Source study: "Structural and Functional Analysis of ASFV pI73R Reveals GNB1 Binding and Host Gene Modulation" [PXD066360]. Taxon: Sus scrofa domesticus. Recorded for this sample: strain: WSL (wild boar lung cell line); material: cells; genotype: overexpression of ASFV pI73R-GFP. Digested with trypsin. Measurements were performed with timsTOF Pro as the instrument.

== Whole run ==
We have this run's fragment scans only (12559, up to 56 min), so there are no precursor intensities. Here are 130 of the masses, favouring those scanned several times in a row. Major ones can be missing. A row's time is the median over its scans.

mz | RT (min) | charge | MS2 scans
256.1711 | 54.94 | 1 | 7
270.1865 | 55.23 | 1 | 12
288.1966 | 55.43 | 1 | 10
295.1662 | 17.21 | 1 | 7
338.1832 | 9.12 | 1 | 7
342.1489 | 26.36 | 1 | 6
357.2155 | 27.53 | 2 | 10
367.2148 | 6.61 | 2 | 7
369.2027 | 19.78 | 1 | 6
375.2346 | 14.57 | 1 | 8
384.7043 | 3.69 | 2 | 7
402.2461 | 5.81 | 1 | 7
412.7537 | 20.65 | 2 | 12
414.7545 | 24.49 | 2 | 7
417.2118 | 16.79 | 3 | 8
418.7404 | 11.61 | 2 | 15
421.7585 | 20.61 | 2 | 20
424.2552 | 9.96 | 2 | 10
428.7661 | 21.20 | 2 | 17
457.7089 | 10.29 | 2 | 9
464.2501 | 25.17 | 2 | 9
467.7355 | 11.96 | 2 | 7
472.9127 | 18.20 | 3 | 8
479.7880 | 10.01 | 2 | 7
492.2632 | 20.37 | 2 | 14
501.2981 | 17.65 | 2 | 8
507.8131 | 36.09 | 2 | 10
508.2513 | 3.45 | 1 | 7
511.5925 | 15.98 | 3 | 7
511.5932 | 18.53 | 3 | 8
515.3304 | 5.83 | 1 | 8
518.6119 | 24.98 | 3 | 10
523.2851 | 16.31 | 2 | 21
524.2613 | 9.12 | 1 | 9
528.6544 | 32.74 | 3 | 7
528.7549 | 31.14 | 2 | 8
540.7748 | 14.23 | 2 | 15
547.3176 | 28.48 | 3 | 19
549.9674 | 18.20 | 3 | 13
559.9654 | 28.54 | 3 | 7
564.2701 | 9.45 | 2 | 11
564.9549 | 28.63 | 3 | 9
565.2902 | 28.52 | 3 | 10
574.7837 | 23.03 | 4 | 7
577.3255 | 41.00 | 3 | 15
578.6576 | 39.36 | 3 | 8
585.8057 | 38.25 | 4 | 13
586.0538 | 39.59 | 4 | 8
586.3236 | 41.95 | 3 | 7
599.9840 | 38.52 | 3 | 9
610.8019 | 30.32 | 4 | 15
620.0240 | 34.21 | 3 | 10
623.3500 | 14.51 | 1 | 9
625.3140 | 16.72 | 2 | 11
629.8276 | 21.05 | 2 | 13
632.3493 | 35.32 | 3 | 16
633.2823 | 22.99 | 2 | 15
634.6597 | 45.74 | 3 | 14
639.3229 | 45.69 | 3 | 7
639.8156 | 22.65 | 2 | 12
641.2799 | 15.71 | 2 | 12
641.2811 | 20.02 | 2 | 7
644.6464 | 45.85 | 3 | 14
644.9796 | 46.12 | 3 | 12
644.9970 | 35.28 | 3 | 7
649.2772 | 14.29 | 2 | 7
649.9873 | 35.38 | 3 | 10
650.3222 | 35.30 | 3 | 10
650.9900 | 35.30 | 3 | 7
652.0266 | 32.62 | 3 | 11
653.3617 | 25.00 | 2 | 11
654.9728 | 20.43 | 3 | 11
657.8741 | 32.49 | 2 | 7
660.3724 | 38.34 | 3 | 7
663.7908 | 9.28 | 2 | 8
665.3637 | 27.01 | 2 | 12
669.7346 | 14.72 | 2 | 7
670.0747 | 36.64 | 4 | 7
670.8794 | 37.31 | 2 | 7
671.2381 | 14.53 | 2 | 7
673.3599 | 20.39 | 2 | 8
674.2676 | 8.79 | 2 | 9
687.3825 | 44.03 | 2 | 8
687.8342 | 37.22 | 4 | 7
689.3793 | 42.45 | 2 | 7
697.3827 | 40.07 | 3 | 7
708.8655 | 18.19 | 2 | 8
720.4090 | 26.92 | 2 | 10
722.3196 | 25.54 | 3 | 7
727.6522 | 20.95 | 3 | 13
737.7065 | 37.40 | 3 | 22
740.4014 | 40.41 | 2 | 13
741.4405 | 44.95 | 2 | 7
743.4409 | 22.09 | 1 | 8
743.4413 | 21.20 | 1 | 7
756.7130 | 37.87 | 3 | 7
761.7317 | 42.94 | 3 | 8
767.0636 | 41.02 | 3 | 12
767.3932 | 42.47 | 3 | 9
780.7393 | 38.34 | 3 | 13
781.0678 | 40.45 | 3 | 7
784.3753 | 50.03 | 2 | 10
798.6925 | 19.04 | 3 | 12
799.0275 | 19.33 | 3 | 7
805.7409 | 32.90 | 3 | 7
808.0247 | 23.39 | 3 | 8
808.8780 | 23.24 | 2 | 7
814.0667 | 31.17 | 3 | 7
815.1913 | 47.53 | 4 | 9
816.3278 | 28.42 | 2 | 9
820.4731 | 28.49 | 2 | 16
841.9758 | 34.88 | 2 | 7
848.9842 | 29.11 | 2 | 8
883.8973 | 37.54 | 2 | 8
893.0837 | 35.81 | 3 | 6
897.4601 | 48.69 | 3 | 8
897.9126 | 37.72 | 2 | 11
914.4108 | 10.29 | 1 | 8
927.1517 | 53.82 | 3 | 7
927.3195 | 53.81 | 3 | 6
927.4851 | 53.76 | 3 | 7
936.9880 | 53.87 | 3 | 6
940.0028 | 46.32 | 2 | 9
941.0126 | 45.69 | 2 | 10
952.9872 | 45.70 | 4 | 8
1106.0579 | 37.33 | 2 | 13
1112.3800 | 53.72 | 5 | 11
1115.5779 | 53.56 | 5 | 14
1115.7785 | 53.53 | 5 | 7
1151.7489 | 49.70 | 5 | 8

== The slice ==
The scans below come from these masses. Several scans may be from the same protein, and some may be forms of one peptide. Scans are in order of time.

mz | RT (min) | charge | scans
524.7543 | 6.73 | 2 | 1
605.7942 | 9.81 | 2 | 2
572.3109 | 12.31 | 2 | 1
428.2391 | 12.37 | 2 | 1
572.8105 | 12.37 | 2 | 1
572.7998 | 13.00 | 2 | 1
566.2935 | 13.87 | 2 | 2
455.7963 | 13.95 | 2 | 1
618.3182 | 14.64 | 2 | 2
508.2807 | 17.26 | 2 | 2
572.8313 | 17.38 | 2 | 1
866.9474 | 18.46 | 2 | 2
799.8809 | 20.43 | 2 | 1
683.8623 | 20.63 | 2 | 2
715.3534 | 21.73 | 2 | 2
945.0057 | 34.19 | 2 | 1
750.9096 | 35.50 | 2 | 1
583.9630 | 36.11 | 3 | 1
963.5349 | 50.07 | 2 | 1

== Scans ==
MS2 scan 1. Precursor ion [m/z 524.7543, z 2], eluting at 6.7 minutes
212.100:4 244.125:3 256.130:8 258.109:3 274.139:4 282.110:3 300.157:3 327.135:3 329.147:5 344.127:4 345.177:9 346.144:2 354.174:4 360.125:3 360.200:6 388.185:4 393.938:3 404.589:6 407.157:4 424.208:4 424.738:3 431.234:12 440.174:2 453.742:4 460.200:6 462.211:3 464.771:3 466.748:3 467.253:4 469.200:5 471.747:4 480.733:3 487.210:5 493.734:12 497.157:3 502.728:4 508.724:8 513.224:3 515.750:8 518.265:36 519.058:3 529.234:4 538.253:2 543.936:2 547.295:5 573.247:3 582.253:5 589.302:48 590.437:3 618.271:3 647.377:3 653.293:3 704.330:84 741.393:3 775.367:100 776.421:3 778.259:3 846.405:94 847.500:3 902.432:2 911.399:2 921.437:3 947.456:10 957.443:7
Leading candidate: TTAADASAQGR (near certain, 99%)
Marked peaks: 256.130 is b3-H2O | 258.109 is internal AAD | 274.139 is b3 | 329.147 is internal AADA | 345.177 is b4 | 360.200 is y3 | 388.185 is y8^2 | 431.234 is y4 | 460.200 is b5 | 513.224 is b6-H2O | 515.750 is precursor-H2O^2 | 518.265 is y5 | 589.302 is y6 | 618.271 is b7 | 704.330 is y7 | 775.367 is y8 | 846.405 is y9 | 947.456 is y10

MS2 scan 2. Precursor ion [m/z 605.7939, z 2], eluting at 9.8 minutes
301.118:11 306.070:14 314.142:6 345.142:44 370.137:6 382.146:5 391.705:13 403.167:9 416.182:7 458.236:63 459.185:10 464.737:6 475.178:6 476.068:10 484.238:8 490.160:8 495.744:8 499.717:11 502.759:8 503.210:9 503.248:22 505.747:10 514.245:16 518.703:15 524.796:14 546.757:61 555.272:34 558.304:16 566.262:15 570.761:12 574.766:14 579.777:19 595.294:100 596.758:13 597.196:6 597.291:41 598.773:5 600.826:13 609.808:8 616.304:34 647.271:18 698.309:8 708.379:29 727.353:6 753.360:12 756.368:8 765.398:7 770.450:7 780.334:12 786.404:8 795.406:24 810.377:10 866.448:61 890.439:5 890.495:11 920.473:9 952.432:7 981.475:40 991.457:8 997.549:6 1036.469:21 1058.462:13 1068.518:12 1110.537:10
Leading candidate: TQDASLHGPER (near certain, 99%)
Marked peaks: 345.142 is b3 | 416.182 is b4 | 458.236 is y4 | 503.210 is b5 | 546.757 is y10-NH3^2 | 555.272 is y10^2 | 595.294 is y5 | 597.291 is precursor-NH3^2 | 616.304 is b6 | 708.379 is y6 | 753.360 is b7 | 795.406 is y7 | 810.377 is b8 | 866.448 is y8 | 981.475 is y9 | 1036.469 is b10

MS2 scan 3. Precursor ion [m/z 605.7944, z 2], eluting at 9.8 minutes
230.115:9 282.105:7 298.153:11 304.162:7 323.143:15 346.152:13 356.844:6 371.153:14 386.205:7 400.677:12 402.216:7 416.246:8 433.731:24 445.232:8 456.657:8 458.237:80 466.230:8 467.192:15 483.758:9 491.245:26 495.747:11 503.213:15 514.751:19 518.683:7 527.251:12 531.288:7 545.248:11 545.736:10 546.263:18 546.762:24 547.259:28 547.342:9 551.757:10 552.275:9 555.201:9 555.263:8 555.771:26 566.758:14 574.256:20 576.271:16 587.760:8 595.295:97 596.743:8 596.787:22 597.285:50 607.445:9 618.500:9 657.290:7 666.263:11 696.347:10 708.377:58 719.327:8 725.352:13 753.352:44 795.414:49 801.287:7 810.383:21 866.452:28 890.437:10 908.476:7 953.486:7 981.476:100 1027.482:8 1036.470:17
The same precursor as scan 2 and at about the same time. The peaks in common include that scan's b10, y4, y5, y6, y7, y8, y9 and y10^2.
Leading candidate: TQDASLHGPER (near certain, 99%)
Marked peaks: 230.115 is b2 | 298.153 is y5^2 | 304.162 is y2 | 433.731 is y8^2 | 458.237 is y4 | 491.245 is y9^2 | 503.213 is b5 | 546.263 is y10-H2O^2 | 546.762 is y10-NH3^2 | 547.259 is y10-NH3^2 isotope | 555.263 is y10^2 | 595.295 is y5 | 596.787 is precursor-H2O^2 | 597.285 is precursor-NH3^2 | 708.377 is y6 | 753.352 is b7 | 795.414 is y7 | 810.383 is b8 | 866.452 is y8 | 981.476 is y9 | 1036.470 is b10

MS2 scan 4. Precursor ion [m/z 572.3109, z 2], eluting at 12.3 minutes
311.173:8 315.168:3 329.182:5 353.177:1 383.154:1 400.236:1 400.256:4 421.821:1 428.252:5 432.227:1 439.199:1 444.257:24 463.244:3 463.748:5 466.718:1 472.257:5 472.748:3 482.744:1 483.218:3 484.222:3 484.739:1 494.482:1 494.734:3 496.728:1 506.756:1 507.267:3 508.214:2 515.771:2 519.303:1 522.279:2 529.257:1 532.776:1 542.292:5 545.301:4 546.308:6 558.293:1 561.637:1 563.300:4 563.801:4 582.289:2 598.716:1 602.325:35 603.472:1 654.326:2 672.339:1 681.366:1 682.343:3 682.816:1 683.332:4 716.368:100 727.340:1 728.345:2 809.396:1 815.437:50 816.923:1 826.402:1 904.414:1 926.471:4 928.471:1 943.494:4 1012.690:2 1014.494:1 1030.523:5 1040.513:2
Leading candidate: LSQVNGTPATR (near certain, 99%)
Marked peaks: 311.173 is b3-H2O | 315.168 is internal SQV | 329.182 is b3 | 400.256 is a4 | 428.252 is b4 | 444.257 is y4 | 463.244 is y9-H2O^2 | 515.771 is y10^2 | 542.292 is b5 | 545.301 is y5 | 563.300 is precursor-H2O^2 | 563.801 is precursor-NH3^2 | 582.289 is b6-NH3 | 602.325 is y6 | 683.332 is b7-NH3 | 716.368 is y7 | 815.437 is y8 | 926.471 is y9-NH3 | 943.494 is y9 | 1030.523 is y10

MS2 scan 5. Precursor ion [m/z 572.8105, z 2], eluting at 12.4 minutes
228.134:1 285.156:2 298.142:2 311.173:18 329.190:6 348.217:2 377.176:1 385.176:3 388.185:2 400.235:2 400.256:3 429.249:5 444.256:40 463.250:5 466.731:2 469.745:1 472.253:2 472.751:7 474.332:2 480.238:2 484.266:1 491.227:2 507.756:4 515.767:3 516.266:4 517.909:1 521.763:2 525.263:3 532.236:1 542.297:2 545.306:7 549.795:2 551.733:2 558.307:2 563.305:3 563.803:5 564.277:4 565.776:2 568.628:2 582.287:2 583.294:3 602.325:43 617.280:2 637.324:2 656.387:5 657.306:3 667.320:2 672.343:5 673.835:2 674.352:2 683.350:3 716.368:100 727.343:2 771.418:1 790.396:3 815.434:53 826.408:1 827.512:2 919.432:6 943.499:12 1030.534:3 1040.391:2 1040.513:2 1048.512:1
Leading candidate: LSQVNGTPATR selected as M+1 (near certain, 99%)
Marked peaks: 228.134 is internal QV | 311.173 is b3-H2O | 329.190 is y3-H2O | 444.256 is y4 | 463.250 is y9-H2O^2 | 472.253 is y9^2 | 472.751 is y9^2 isotope | 515.767 is y10^2 | 516.266 is y10^2 isotope | 525.263 is b5-NH3 | 542.297 is b5 | 545.306 is y5 | 563.305 is precursor-H2O^2 | 563.803 is precursor-NH3^2 | 582.287 is b6-NH3 | 583.294 is b6-NH3 isotope | 602.325 is y6 | 716.368 is y7 | 815.434 is y8 | 943.499 is y9 | 1030.534 is y10

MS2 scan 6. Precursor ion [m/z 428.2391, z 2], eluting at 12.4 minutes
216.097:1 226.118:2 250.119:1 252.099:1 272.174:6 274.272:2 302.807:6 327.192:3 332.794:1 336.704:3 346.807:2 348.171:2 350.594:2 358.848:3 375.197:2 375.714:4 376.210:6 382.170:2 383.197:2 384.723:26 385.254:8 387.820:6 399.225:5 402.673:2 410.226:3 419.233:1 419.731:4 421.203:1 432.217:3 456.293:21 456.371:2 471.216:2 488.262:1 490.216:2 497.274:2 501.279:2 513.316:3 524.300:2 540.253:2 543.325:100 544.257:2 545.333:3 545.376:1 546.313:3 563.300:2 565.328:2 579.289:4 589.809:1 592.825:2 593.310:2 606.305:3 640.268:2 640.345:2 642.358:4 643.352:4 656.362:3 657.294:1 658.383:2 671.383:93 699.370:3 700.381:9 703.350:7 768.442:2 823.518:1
Leading candidate: SPQSALPR (near certain, 99%)
Marked peaks: 216.097 is internal QS | 226.118 is internal PQ | 272.174 is y2 | 327.192 is y6-H2O^2 | 375.714 is y7-H2O^2 | 376.210 is y7-NH3^2 | 382.170 is b4-H2O | 384.723 is y7^2 | 385.254 is y3 | 419.233 is precursor-H2O^2 | 419.731 is precursor-NH3^2 | 456.293 is y4 | 471.216 is b5 | 497.274 is internal PQSAL | 543.325 is y5 | 671.383 is y6 | 768.442 is y7

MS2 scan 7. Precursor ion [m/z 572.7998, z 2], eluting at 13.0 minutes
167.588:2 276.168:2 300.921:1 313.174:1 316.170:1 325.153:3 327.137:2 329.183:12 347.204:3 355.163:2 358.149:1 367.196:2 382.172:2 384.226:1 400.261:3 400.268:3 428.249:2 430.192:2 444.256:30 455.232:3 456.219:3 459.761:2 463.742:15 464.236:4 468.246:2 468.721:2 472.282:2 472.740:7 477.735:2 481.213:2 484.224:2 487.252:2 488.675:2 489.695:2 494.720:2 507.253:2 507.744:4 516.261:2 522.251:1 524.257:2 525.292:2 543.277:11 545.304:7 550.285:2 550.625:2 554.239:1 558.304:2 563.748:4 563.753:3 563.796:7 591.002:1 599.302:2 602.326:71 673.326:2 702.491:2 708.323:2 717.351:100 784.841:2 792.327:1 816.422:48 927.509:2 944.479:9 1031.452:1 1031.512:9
Relative to scan 4, the neutral mass is about 0.98 Da heavier. The peaks in common include scan 4's b3, b4, y4, y5 and y6. Moved by the same mass: that scan's b5 to 543.277, y7 to 717.351, y8 to 816.422, y9 to 944.479, y10 to 1031.512.
Leading candidate: LSQVN(deam)GTPATR (near certain, 99%)
Marked peaks: 276.168 is y2 | 329.183 is b3 | 347.204 is y3 | 428.249 is b4 | 430.192 is internal SQVN(deam) | 444.256 is y4 | 463.742 is y9-H2O^2 | 472.740 is y9^2 | 507.253 is y10-H2O^2 | 507.744 is y10-NH3^2 | 516.261 is y10^2 | 543.277 is b5 | 545.304 is y5 | 563.796 is precursor-H2O^2 | 602.326 is y6 | 717.351 is y7 | 816.422 is y8 | 944.479 is y9 | 1031.512 is y10

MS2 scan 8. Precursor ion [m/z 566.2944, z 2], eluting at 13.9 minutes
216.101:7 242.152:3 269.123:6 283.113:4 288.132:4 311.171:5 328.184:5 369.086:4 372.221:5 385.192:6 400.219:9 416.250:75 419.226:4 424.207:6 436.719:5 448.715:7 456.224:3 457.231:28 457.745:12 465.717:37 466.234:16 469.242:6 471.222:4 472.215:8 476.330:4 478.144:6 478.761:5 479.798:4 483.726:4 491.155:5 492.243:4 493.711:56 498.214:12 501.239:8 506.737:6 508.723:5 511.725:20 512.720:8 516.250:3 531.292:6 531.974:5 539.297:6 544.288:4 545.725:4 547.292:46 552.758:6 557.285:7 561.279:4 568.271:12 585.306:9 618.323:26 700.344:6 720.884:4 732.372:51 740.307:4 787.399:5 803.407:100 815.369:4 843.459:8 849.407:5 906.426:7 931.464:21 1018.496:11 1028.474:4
Leading candidate: LSQANAMPATK (near certain, 99%)
Marked peaks: 311.171 is b3-H2O | 372.221 is a4 | 400.219 is b4 | 416.250 is y4 | 457.231 is y9-H2O^2 | 466.234 is y9^2 | 501.239 is y10-NH3^2 | 547.292 is y5 | 557.285 is precursor-H2O^2 | 568.271 is b6-NH3 | 585.306 is b6 | 618.323 is y6 | 732.372 is y7 | 803.407 is y8 | 931.464 is y9 | 1018.496 is y10

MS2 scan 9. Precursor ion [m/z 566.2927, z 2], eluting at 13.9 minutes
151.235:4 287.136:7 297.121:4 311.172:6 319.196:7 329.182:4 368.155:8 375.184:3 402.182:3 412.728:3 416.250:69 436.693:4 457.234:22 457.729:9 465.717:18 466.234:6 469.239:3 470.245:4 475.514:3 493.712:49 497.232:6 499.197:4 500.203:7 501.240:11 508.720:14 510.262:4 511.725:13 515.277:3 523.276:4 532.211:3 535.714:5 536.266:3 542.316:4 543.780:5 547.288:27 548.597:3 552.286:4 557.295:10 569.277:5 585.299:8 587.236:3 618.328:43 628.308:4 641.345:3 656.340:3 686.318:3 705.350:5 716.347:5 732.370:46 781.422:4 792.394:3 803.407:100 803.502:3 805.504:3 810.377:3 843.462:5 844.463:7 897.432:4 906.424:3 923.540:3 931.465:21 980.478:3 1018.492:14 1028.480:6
Same precursor as scan 8 and at about the same time. Recurring here: scan 8's y4, y5, y6, y7, y8, y9, y9^2 and y10.
Leading candidate: LSQANAMPATK (near certain, 99%)
Marked peaks: 287.136 is internal SQA | 311.172 is b3-H2O | 319.196 is y3 | 329.182 is b3 | 416.250 is y4 | 457.234 is y9-H2O^2 | 466.234 is y9^2 | 497.232 is b5-NH3 | 501.240 is y10-NH3^2 | 547.288 is y5 | 585.299 is b6 | 618.328 is y6 | 732.370 is y7 | 803.407 is y8 | 931.465 is y9 | 1018.492 is y10

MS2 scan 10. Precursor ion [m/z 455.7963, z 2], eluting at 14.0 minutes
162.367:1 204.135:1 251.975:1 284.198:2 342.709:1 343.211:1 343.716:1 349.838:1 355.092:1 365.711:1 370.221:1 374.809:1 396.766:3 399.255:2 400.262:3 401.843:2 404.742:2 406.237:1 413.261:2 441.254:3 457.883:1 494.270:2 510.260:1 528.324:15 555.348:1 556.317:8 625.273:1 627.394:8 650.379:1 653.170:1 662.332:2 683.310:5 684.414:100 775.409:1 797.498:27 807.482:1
Leading candidate: LLGVQRPK (near certain, 99%)
Marked peaks: 284.198 is b3 | 342.709 is y6^2 | 399.255 is y7^2 | 400.262 is y3 | 441.254 is internal GVQR | 528.324 is y4 | 627.394 is y5 | 684.414 is y6 | 797.498 is y7

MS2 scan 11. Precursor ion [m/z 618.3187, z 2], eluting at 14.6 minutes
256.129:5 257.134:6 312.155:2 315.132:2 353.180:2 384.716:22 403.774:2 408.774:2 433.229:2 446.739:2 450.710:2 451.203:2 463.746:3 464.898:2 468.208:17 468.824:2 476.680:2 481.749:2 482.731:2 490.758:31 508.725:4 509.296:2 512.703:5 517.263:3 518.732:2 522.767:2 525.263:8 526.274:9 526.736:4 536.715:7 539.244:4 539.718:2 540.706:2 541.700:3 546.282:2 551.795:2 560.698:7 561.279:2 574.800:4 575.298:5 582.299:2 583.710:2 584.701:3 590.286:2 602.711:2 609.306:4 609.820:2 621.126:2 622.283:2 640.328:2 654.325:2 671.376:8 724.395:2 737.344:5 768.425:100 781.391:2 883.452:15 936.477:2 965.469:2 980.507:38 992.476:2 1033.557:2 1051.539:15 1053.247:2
Leading candidate: SPAPDPPTQTPK (near certain, 99%)
Marked peaks: 256.129 is b3 | 353.180 is b4 | 384.716 is y7^2 | 433.229 is y8-H2O^2 | 468.208 is b5 | 481.749 is y9-H2O^2 | 490.758 is y9^2 | 517.263 is y10-H2O^2 | 525.263 is internal PPTQT | 526.274 is y10^2 | 574.800 is y11^2 | 575.298 is y11^2 isotope | 609.306 is precursor-H2O^2 | 671.376 is y6 | 768.425 is y7 | 883.452 is y8 | 980.507 is y9 | 992.476 is b10 | 1051.539 is y10

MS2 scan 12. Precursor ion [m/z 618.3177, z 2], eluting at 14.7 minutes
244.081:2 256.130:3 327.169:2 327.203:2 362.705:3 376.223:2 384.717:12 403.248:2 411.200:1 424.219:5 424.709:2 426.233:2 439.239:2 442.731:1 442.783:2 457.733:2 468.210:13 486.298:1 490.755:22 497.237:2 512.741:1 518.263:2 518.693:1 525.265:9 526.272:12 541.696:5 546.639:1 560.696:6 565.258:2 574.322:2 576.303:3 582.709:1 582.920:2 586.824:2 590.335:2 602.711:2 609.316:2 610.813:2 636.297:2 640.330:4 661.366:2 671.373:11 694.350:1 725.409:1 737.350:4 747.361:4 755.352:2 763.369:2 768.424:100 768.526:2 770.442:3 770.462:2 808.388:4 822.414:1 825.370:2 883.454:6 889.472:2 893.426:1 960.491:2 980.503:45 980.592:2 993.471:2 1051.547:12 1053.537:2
The same precursor as scan 11 and at about the same time. The peaks in common include scan 11's y6, y7, y7^2, y8, y9, y9^2, y10 and y10^2.
Leading candidate: SPAPDPPTQTPK (near certain, 99%)
Marked peaks: 256.130 is b3 | 327.169 is internal PTQ | 327.203 is y3-H2O | 384.717 is y7^2 | 424.219 is internal PPTQ | 468.210 is b5 | 490.755 is y9^2 | 525.265 is internal PPTQT | 526.272 is y10^2 | 565.258 is b6 | 574.322 is y5 | 609.316 is precursor-H2O^2 | 636.297 is internal PDPPTQ | 671.373 is y6 | 763.369 is b8 | 768.424 is y7 | 883.454 is y8 | 980.503 is y9 | 1051.547 is y10

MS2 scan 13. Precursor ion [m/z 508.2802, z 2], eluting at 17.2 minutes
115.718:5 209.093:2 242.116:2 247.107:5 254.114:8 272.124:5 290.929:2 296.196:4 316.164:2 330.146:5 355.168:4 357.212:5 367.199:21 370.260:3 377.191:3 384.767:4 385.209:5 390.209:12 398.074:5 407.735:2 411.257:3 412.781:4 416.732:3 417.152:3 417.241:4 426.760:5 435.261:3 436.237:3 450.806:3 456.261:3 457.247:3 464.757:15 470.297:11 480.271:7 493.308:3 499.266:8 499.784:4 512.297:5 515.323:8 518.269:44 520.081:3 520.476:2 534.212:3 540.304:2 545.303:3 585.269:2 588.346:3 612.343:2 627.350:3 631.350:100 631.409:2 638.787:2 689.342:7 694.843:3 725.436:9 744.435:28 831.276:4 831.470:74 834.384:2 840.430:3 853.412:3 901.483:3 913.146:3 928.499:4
Leading candidate: SPSLLQSGAR (near certain, 99%)
Marked peaks: 254.114 is b3-H2O | 272.124 is b3 | 357.212 is a4 | 367.199 is b4-H2O | 385.209 is b4 | 390.209 is y4 | 411.257 is internal PSLL | 464.757 is y9^2 | 518.269 is y5 | 631.350 is y6 | 744.435 is y7 | 831.470 is y8

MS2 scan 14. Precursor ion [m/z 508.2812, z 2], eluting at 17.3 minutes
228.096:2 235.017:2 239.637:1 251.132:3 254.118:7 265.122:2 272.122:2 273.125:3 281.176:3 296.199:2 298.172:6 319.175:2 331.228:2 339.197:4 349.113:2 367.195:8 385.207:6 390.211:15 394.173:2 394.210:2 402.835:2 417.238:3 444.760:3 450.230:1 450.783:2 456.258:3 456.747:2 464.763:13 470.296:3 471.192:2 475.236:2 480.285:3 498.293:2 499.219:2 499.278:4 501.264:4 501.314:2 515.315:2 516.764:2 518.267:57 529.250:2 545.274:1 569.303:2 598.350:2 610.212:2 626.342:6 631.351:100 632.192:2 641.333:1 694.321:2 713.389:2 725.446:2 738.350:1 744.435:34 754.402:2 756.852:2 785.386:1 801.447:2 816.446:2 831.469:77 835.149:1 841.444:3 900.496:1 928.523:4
Same precursor as scan 13 and at about the same time. Shared peaks include scan 13's b3, b4, y4, y5, y6, y7, y8 and y9^2.
Leading candidate: SPSLLQSGAR (near certain, 99%)
Marked peaks: 254.118 is b3-H2O | 272.122 is b3 | 367.195 is b4-H2O | 385.207 is b4 | 390.211 is y4 | 456.258 is y9-NH3^2 | 464.763 is y9^2 | 470.296 is a5 | 480.285 is b5-H2O | 498.293 is b5 | 499.278 is precursor-H2O^2 | 518.267 is y5 | 598.350 is a6 | 626.342 is b6 | 631.351 is y6 | 713.389 is b7 | 744.435 is y7 | 831.469 is y8 | 841.444 is b9 | 928.523 is y9

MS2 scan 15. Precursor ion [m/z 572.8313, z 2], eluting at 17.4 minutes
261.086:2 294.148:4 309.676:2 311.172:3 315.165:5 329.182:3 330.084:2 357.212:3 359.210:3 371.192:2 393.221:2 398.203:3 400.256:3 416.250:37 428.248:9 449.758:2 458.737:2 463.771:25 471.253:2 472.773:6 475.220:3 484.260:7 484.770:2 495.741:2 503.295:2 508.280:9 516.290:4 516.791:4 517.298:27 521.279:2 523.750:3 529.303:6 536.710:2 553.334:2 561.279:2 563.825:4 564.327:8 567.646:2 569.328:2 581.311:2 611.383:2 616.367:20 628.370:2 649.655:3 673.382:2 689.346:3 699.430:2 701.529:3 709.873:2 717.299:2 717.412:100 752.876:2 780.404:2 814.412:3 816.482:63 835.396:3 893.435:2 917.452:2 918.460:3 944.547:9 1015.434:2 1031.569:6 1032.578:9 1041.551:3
Leading candidate: LSQVTVTPATK (near certain, 99%)
Marked peaks: 311.172 is b3-H2O | 315.165 is internal SQV | 329.182 is b3 | 359.210 is y7^2 | 371.192 is internal TPAT | 400.256 is a4 | 416.250 is y4 | 428.248 is b4 | 463.771 is y9-H2O^2 | 472.773 is y9^2 | 516.290 is y10^2 | 516.791 is y10^2 isotope | 517.298 is y5 | 529.303 is b5 | 563.825 is precursor-H2O^2 | 564.327 is precursor-NH3^2 | 616.367 is y6 | 628.370 is b6 | 717.412 is y7 | 816.482 is y8 | 944.547 is y9 | 1031.569 is y10

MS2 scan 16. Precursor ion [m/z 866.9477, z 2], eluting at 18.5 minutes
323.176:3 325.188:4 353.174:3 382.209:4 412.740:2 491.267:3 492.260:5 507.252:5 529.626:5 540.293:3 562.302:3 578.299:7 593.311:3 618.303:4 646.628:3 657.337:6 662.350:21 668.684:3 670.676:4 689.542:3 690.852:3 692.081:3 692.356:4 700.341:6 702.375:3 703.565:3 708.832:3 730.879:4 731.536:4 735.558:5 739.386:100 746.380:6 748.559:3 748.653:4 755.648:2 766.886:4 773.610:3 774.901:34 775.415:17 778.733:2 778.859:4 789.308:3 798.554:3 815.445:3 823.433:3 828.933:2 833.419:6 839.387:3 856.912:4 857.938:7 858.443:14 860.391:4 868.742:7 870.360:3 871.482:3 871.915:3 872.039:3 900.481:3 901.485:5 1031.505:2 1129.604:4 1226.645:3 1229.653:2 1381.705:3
Leading candidate: SPAPGPPAASPTASAQTPK (near certain, 99%)
Marked peaks: 507.252 is b6 | 657.337 is b8-H2O | 662.350 is y14^2 | 690.852 is y15^2 | 702.375 is y7 | 730.879 is y16-NH3^2 | 739.386 is y16^2 | 746.380 is b9 | 774.901 is y17^2 | 823.433 is y18^2 | 833.419 is b10 | 857.938 is precursor-H2O^2 | 858.443 is precursor-NH3^2 | 900.481 is y9 | 1031.505 is b12 | 1129.604 is y12 | 1226.645 is y13

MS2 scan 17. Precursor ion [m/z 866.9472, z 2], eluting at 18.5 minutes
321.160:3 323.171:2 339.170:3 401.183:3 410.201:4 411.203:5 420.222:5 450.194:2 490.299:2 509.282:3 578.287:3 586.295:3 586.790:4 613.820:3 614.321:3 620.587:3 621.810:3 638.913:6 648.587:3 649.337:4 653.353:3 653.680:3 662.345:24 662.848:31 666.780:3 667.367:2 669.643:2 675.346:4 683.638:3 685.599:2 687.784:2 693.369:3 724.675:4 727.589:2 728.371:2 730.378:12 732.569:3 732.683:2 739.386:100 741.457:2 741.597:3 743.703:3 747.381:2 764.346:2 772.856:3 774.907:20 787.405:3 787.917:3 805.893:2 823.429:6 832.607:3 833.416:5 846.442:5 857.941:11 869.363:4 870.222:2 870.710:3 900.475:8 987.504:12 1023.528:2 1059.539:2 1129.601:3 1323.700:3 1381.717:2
Same precursor as scan 16 and at about the same time. Recurring here: that scan's b10, y9, y12, y14^2, y16^2, y17^2 and y18^2.
Leading candidate: SPAPGPPAASPTASAQTPK (near certain, 99%)
Marked peaks: 323.171 is internal PAPG | 410.201 is b5 | 420.222 is internal PAPGP | 586.295 is b7-H2O | 613.820 is y13^2 | 614.321 is y6-NH3 | 653.353 is y14-H2O^2 | 662.345 is y14^2 | 662.848 is y14^2 isotope | 675.346 is b8 | 728.371 is b9-H2O | 730.378 is y16-H2O^2 | 739.386 is y16^2 | 774.907 is y17^2 | 823.429 is y18^2 | 833.416 is b10 | 857.941 is precursor-H2O^2 | 900.475 is y9 | 987.504 is y10 | 1129.601 is y12 | 1323.700 is y14

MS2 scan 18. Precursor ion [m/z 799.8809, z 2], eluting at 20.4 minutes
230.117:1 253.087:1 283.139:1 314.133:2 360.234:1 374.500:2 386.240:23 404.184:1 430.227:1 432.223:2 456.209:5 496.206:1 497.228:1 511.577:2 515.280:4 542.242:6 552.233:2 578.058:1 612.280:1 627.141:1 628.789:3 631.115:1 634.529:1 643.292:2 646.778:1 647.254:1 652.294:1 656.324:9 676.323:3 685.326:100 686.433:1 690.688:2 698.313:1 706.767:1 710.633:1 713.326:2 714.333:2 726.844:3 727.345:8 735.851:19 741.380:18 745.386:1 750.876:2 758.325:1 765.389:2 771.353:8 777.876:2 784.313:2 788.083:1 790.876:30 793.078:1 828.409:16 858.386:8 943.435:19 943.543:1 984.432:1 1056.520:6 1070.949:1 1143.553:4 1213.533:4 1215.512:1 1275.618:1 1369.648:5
Leading candidate: GATPESLDSPEEPAAK (near certain, 99%)
Marked peaks: 314.133 is internal PES | 386.240 is y4 | 456.209 is b5 | 515.280 is y5 | 542.242 is internal PESLD | 656.324 is b7 | 676.323 is y13-H2O^2 | 685.326 is y13^2 | 726.844 is y14-H2O^2 | 727.345 is y14-NH3^2 | 735.851 is y14^2 | 741.380 is y7 | 771.353 is b8 | 790.876 is precursor-H2O^2 | 828.409 is y8 | 858.386 is b9 | 943.435 is y9 | 1056.520 is y10 | 1143.553 is y11 | 1369.648 is y13

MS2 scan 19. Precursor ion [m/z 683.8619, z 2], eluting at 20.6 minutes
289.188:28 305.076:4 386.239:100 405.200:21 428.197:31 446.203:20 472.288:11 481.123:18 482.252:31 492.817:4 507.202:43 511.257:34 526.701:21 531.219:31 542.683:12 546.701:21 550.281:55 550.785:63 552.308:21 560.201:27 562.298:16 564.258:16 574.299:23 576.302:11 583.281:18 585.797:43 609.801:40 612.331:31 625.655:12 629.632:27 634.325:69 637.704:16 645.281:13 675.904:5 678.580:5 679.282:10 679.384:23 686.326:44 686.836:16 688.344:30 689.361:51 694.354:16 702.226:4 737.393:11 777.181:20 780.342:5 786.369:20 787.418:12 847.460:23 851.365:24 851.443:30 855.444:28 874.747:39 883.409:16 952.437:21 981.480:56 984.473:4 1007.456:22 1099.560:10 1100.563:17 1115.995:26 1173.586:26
Leading candidate: VPAPSQVNGMPAAK (near certain, 99%)
Marked peaks: 289.188 is y3 | 386.239 is y4 | 550.281 is y11^2 | 550.785 is y11^2 isotope | 562.298 is b6-H2O | 574.299 is y6 | 583.281 is internal PSQVNG | 585.797 is y12^2 | 634.325 is y13^2 | 679.384 is b7 | 688.344 is y7 | 787.418 is y8 | 981.480 is b10 | 1099.560 is y11

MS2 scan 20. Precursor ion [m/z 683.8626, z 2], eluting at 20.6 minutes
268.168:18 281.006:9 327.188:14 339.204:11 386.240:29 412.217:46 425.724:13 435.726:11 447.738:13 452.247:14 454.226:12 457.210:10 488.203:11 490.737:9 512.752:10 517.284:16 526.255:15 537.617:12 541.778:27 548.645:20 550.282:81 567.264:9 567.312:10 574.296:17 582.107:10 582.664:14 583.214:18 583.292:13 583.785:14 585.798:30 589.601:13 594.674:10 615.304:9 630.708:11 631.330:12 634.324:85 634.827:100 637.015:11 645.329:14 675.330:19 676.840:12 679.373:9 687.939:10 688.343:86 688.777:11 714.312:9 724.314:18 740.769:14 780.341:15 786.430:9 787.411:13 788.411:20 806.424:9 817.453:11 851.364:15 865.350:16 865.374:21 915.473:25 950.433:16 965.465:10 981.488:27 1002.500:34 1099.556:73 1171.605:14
The same precursor as scan 19 and at about the same time. The peaks in common include that scan's y4, y6, y7, y8, y11, y11^2, y12^2 and y13^2.
Leading candidate: VPAPSQVNGMPAAK (near certain, 99%)
Marked peaks: 268.168 is b3 | 386.240 is y4 | 412.217 is internal PSQV | 452.247 is b5 | 517.284 is y5 | 541.778 is y11-NH3^2 | 550.282 is y11^2 | 574.296 is y6 | 585.798 is y12^2 | 634.324 is y13^2 | 634.827 is y13^2 isotope | 679.373 is b7 | 688.343 is y7 | 787.411 is y8 | 915.473 is y9 | 981.488 is b10 | 1002.500 is y10 | 1099.556 is y11

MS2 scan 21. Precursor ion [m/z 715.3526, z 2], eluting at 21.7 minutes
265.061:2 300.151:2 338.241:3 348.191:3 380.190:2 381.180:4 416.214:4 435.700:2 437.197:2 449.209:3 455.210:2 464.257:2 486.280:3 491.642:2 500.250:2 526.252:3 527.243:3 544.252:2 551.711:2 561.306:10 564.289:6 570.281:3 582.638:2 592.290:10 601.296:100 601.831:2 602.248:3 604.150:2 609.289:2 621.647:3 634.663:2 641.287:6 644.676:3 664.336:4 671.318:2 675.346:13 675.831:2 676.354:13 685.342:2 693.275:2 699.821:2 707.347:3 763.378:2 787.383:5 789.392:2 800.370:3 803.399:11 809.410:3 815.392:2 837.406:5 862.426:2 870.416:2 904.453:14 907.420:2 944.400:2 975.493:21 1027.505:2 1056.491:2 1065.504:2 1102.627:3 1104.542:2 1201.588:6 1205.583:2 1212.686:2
Leading candidate: EVPEATQNPVSMK (near certain, 99%)
Marked peaks: 437.197 is b4-H2O | 455.210 is b4 | 464.257 is y4 | 526.252 is b5 | 527.243 is internal PEATQ | 544.252 is y10-NH3^2 | 561.306 is y5 | 592.290 is y11-H2O^2 | 601.296 is y11^2 | 609.289 is b6-H2O | 641.287 is internal PEATQN | 675.346 is y6 | 803.399 is y7 | 904.453 is y8 | 975.493 is y9 | 1065.504 is b10 | 1104.542 is y10 | 1201.588 is y11

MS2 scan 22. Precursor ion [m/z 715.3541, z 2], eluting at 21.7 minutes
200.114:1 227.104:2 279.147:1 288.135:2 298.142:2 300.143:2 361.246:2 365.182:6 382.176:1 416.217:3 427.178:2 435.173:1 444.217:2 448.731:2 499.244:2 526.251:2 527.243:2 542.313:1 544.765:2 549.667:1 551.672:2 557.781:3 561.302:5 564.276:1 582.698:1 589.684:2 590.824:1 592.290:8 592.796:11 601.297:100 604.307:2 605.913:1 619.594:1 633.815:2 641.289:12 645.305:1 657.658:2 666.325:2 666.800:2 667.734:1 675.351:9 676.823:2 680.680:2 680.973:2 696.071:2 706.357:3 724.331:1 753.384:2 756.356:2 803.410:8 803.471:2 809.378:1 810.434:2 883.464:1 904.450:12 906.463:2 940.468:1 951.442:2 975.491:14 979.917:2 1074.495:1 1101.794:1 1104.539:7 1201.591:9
The same precursor as scan 21 and at about the same time. The peaks in common include that scan's y5, y6, y7, y8, y9, y10, y11 and y11^2.
Leading candidate: EVPEATQNPVSMK (near certain, 99%)
Marked peaks: 227.104 is internal PE | 298.142 is internal PEA | 365.182 is y3 | 444.217 is y8-NH3^2 | 526.251 is b5 | 527.243 is internal PEATQ | 561.302 is y5 | 592.290 is y11-H2O^2 | 601.297 is y11^2 | 641.289 is internal PEATQN | 675.351 is y6 | 706.357 is precursor-H2O^2 | 803.410 is y7 | 904.450 is y8 | 975.491 is y9 | 1104.539 is y10 | 1201.591 is y11

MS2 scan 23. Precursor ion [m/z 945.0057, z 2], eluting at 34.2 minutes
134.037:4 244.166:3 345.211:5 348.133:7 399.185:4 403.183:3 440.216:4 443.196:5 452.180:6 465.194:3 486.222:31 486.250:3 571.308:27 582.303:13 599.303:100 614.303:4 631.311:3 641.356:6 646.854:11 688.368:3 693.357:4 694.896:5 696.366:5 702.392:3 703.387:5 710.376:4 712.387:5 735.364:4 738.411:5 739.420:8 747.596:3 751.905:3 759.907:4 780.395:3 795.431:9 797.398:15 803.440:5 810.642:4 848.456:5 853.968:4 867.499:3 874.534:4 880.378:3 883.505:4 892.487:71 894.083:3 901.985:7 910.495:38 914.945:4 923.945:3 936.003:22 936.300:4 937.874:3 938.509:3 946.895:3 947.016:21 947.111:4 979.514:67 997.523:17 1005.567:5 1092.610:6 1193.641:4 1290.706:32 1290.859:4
Leading candidate: SPVSDLPTISPGPPAQTPK (near certain, 98%)
Marked peaks: 244.166 is y2 | 345.211 is y3 | 399.185 is internal PVSD | 486.222 is b5 | 571.308 is a6 | 599.303 is b6 | 641.356 is y6 | 696.366 is b7 | 702.392 is y14^2 | 738.411 is y7 | 759.907 is y15^2 | 795.431 is y8 | 797.398 is b8 | 803.440 is y16^2 | 892.487 is y9 | 910.495 is b9 | 936.003 is precursor-H2O^2 | 979.514 is y10 | 997.523 is b10 | 1092.610 is y11 | 1193.641 is y12 | 1290.706 is y13

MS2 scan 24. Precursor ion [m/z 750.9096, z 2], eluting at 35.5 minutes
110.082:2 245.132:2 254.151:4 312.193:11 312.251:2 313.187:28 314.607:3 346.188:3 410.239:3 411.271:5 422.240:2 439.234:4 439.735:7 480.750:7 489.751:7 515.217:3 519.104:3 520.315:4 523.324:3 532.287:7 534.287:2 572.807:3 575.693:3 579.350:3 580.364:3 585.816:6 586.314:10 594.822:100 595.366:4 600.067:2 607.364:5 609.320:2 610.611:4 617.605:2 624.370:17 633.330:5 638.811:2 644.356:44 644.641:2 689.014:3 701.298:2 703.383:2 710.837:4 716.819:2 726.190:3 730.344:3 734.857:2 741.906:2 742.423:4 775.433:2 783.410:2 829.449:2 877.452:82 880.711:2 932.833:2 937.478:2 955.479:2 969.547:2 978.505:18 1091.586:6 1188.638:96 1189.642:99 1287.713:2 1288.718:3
Leading candidate: NVVPLTPFTTQQR (near certain, 99%)
Marked peaks: 312.193 is internal PLT | 313.187 is b3 | 410.239 is b4 | 439.234 is y7^2 | 480.750 is y8-H2O^2 | 489.751 is y8^2 | 523.324 is b5 | 532.287 is y4 | 585.816 is y10-H2O^2 | 586.314 is y10-NH3^2 | 594.822 is y10^2 | 624.370 is b6 | 633.330 is y5 | 644.356 is y11^2 | 741.906 is precursor-H2O^2 | 877.452 is y7 | 969.547 is b9 | 978.505 is y8 | 1091.586 is y9 | 1188.638 is y10 | 1189.642 is y10 isotope | 1287.713 is y11 | 1288.718 is y11 isotope

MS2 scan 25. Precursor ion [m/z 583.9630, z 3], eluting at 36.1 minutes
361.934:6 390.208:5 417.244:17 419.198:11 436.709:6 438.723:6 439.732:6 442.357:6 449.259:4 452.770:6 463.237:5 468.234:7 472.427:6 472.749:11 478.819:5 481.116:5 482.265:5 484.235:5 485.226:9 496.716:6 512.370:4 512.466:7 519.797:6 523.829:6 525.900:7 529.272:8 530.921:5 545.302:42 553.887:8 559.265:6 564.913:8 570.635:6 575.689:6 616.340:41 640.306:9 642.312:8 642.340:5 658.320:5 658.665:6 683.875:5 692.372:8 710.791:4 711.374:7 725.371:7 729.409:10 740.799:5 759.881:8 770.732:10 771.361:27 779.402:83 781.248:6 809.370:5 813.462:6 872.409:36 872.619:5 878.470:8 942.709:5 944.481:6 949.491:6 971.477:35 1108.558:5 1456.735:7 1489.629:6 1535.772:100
Leading candidate: DVGDRVETVYAQLER (near certain, 99%)
Marked peaks: 390.208 is y6^2 | 417.244 is y3 | 436.709 is b8^2 | 545.302 is y4 | 559.265 is b10-NH3^2 | 616.340 is y5 | 642.312 is b6 | 658.320 is b12-H2O^2 | 759.881 is y13-NH3^2 | 771.361 is b7 | 779.402 is y6 | 872.409 is b8 | 878.470 is y7 | 971.477 is b9 | 1108.558 is y9 | 1535.772 is y13

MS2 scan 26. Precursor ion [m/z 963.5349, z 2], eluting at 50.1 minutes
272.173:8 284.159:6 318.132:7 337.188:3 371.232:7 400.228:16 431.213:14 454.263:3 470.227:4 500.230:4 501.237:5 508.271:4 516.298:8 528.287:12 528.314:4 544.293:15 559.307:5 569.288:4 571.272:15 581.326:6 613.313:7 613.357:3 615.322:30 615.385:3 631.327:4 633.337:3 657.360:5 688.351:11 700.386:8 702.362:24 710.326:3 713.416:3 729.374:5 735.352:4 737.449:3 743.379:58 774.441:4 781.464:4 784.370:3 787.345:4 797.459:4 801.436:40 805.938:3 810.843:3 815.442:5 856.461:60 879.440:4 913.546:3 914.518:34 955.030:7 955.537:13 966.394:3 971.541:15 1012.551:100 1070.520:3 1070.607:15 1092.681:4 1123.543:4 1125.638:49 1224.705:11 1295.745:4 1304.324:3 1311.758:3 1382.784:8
Leading candidate: LTTDLSAVLGVLQSQQPR (near certain, 99%)
Marked peaks: 272.173 is y2 | 400.228 is y3 | 431.213 is b4 | 528.287 is y4 | 544.293 is b5 | 613.313 is b6-H2O | 615.322 is y5 | 631.327 is b6 | 702.362 is b7 | 743.379 is y6 | 801.436 is b8 | 805.938 is y15^2 | 856.461 is y7 | 914.518 is b9 | 955.030 is precursor-NH3^2 | 955.537 is y8 | 971.541 is b10 | 1012.551 is y9 | 1070.607 is b11 | 1125.638 is y10 | 1224.705 is y11 | 1295.745 is y12 | 1311.758 is b13 | 1382.784 is y13

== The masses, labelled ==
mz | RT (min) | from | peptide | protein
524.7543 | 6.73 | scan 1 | TTAADASAQGR | MYBBP1A
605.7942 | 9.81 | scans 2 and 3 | TQDASLHGPER | MYBBP1A
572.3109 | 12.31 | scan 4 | LSQVNGTPATR | MYBBP1A
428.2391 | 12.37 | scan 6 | SPQSALPR | MYBBP1A
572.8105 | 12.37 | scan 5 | LSQVNGTPATR selected as M+1 | MYBBP1A
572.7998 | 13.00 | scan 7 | LSQVN(deam)GTPATR | MYBBP1A
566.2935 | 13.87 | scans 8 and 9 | LSQANAMPATK | MYBBP1A
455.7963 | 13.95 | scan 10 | LLGVQRPK | MYBBP1A
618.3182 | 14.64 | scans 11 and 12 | SPAPDPPTQTPK | MYBBP1A
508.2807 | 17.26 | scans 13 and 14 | SPSLLQSGAR | MYBBP1A
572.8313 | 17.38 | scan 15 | LSQVTVTPATK | MYBBP1A
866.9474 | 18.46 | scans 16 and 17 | SPAPGPPAASPTASAQTPK | MYBBP1A
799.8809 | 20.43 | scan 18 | GATPESLDSPEEPAAK | MYBBP1A
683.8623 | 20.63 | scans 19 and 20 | VPAPSQVNGMPAAK | MYBBP1A
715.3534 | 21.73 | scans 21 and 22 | EVPEATQNPVSMK | MYBBP1A
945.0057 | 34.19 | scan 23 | SPVSDLPTISPGPPAQTPK | MYBBP1A
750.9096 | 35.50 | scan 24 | NVVPLTPFTTQQR | MYBBP1A
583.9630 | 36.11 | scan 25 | DVGDRVETVYAQLER | MYBBP1A
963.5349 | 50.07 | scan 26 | LTTDLSAVLGVLQSQQPR | MYBBP1A

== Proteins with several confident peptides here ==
- Scans 1, 2, 3, 4, 5, 6, 7, 8, 9, 10, 11, 12, 13, 14, 15, 16, 17, 18, 19, 20, 21, 22, 23, 24, 25 and 26: 17 peptides of MYB binding protein 1a (MYBBP1A, A0A286ZYY8). These scans cover residues 437-447, 562-574, 933-947, 989-999, 1199-1216, 1245-1252, 1259-1271, 1323-1336, 1416-1438, 1446-1475, 1483-1512, 1525-1540, 1556-1563 and 1574-1583 of its 1594 residues.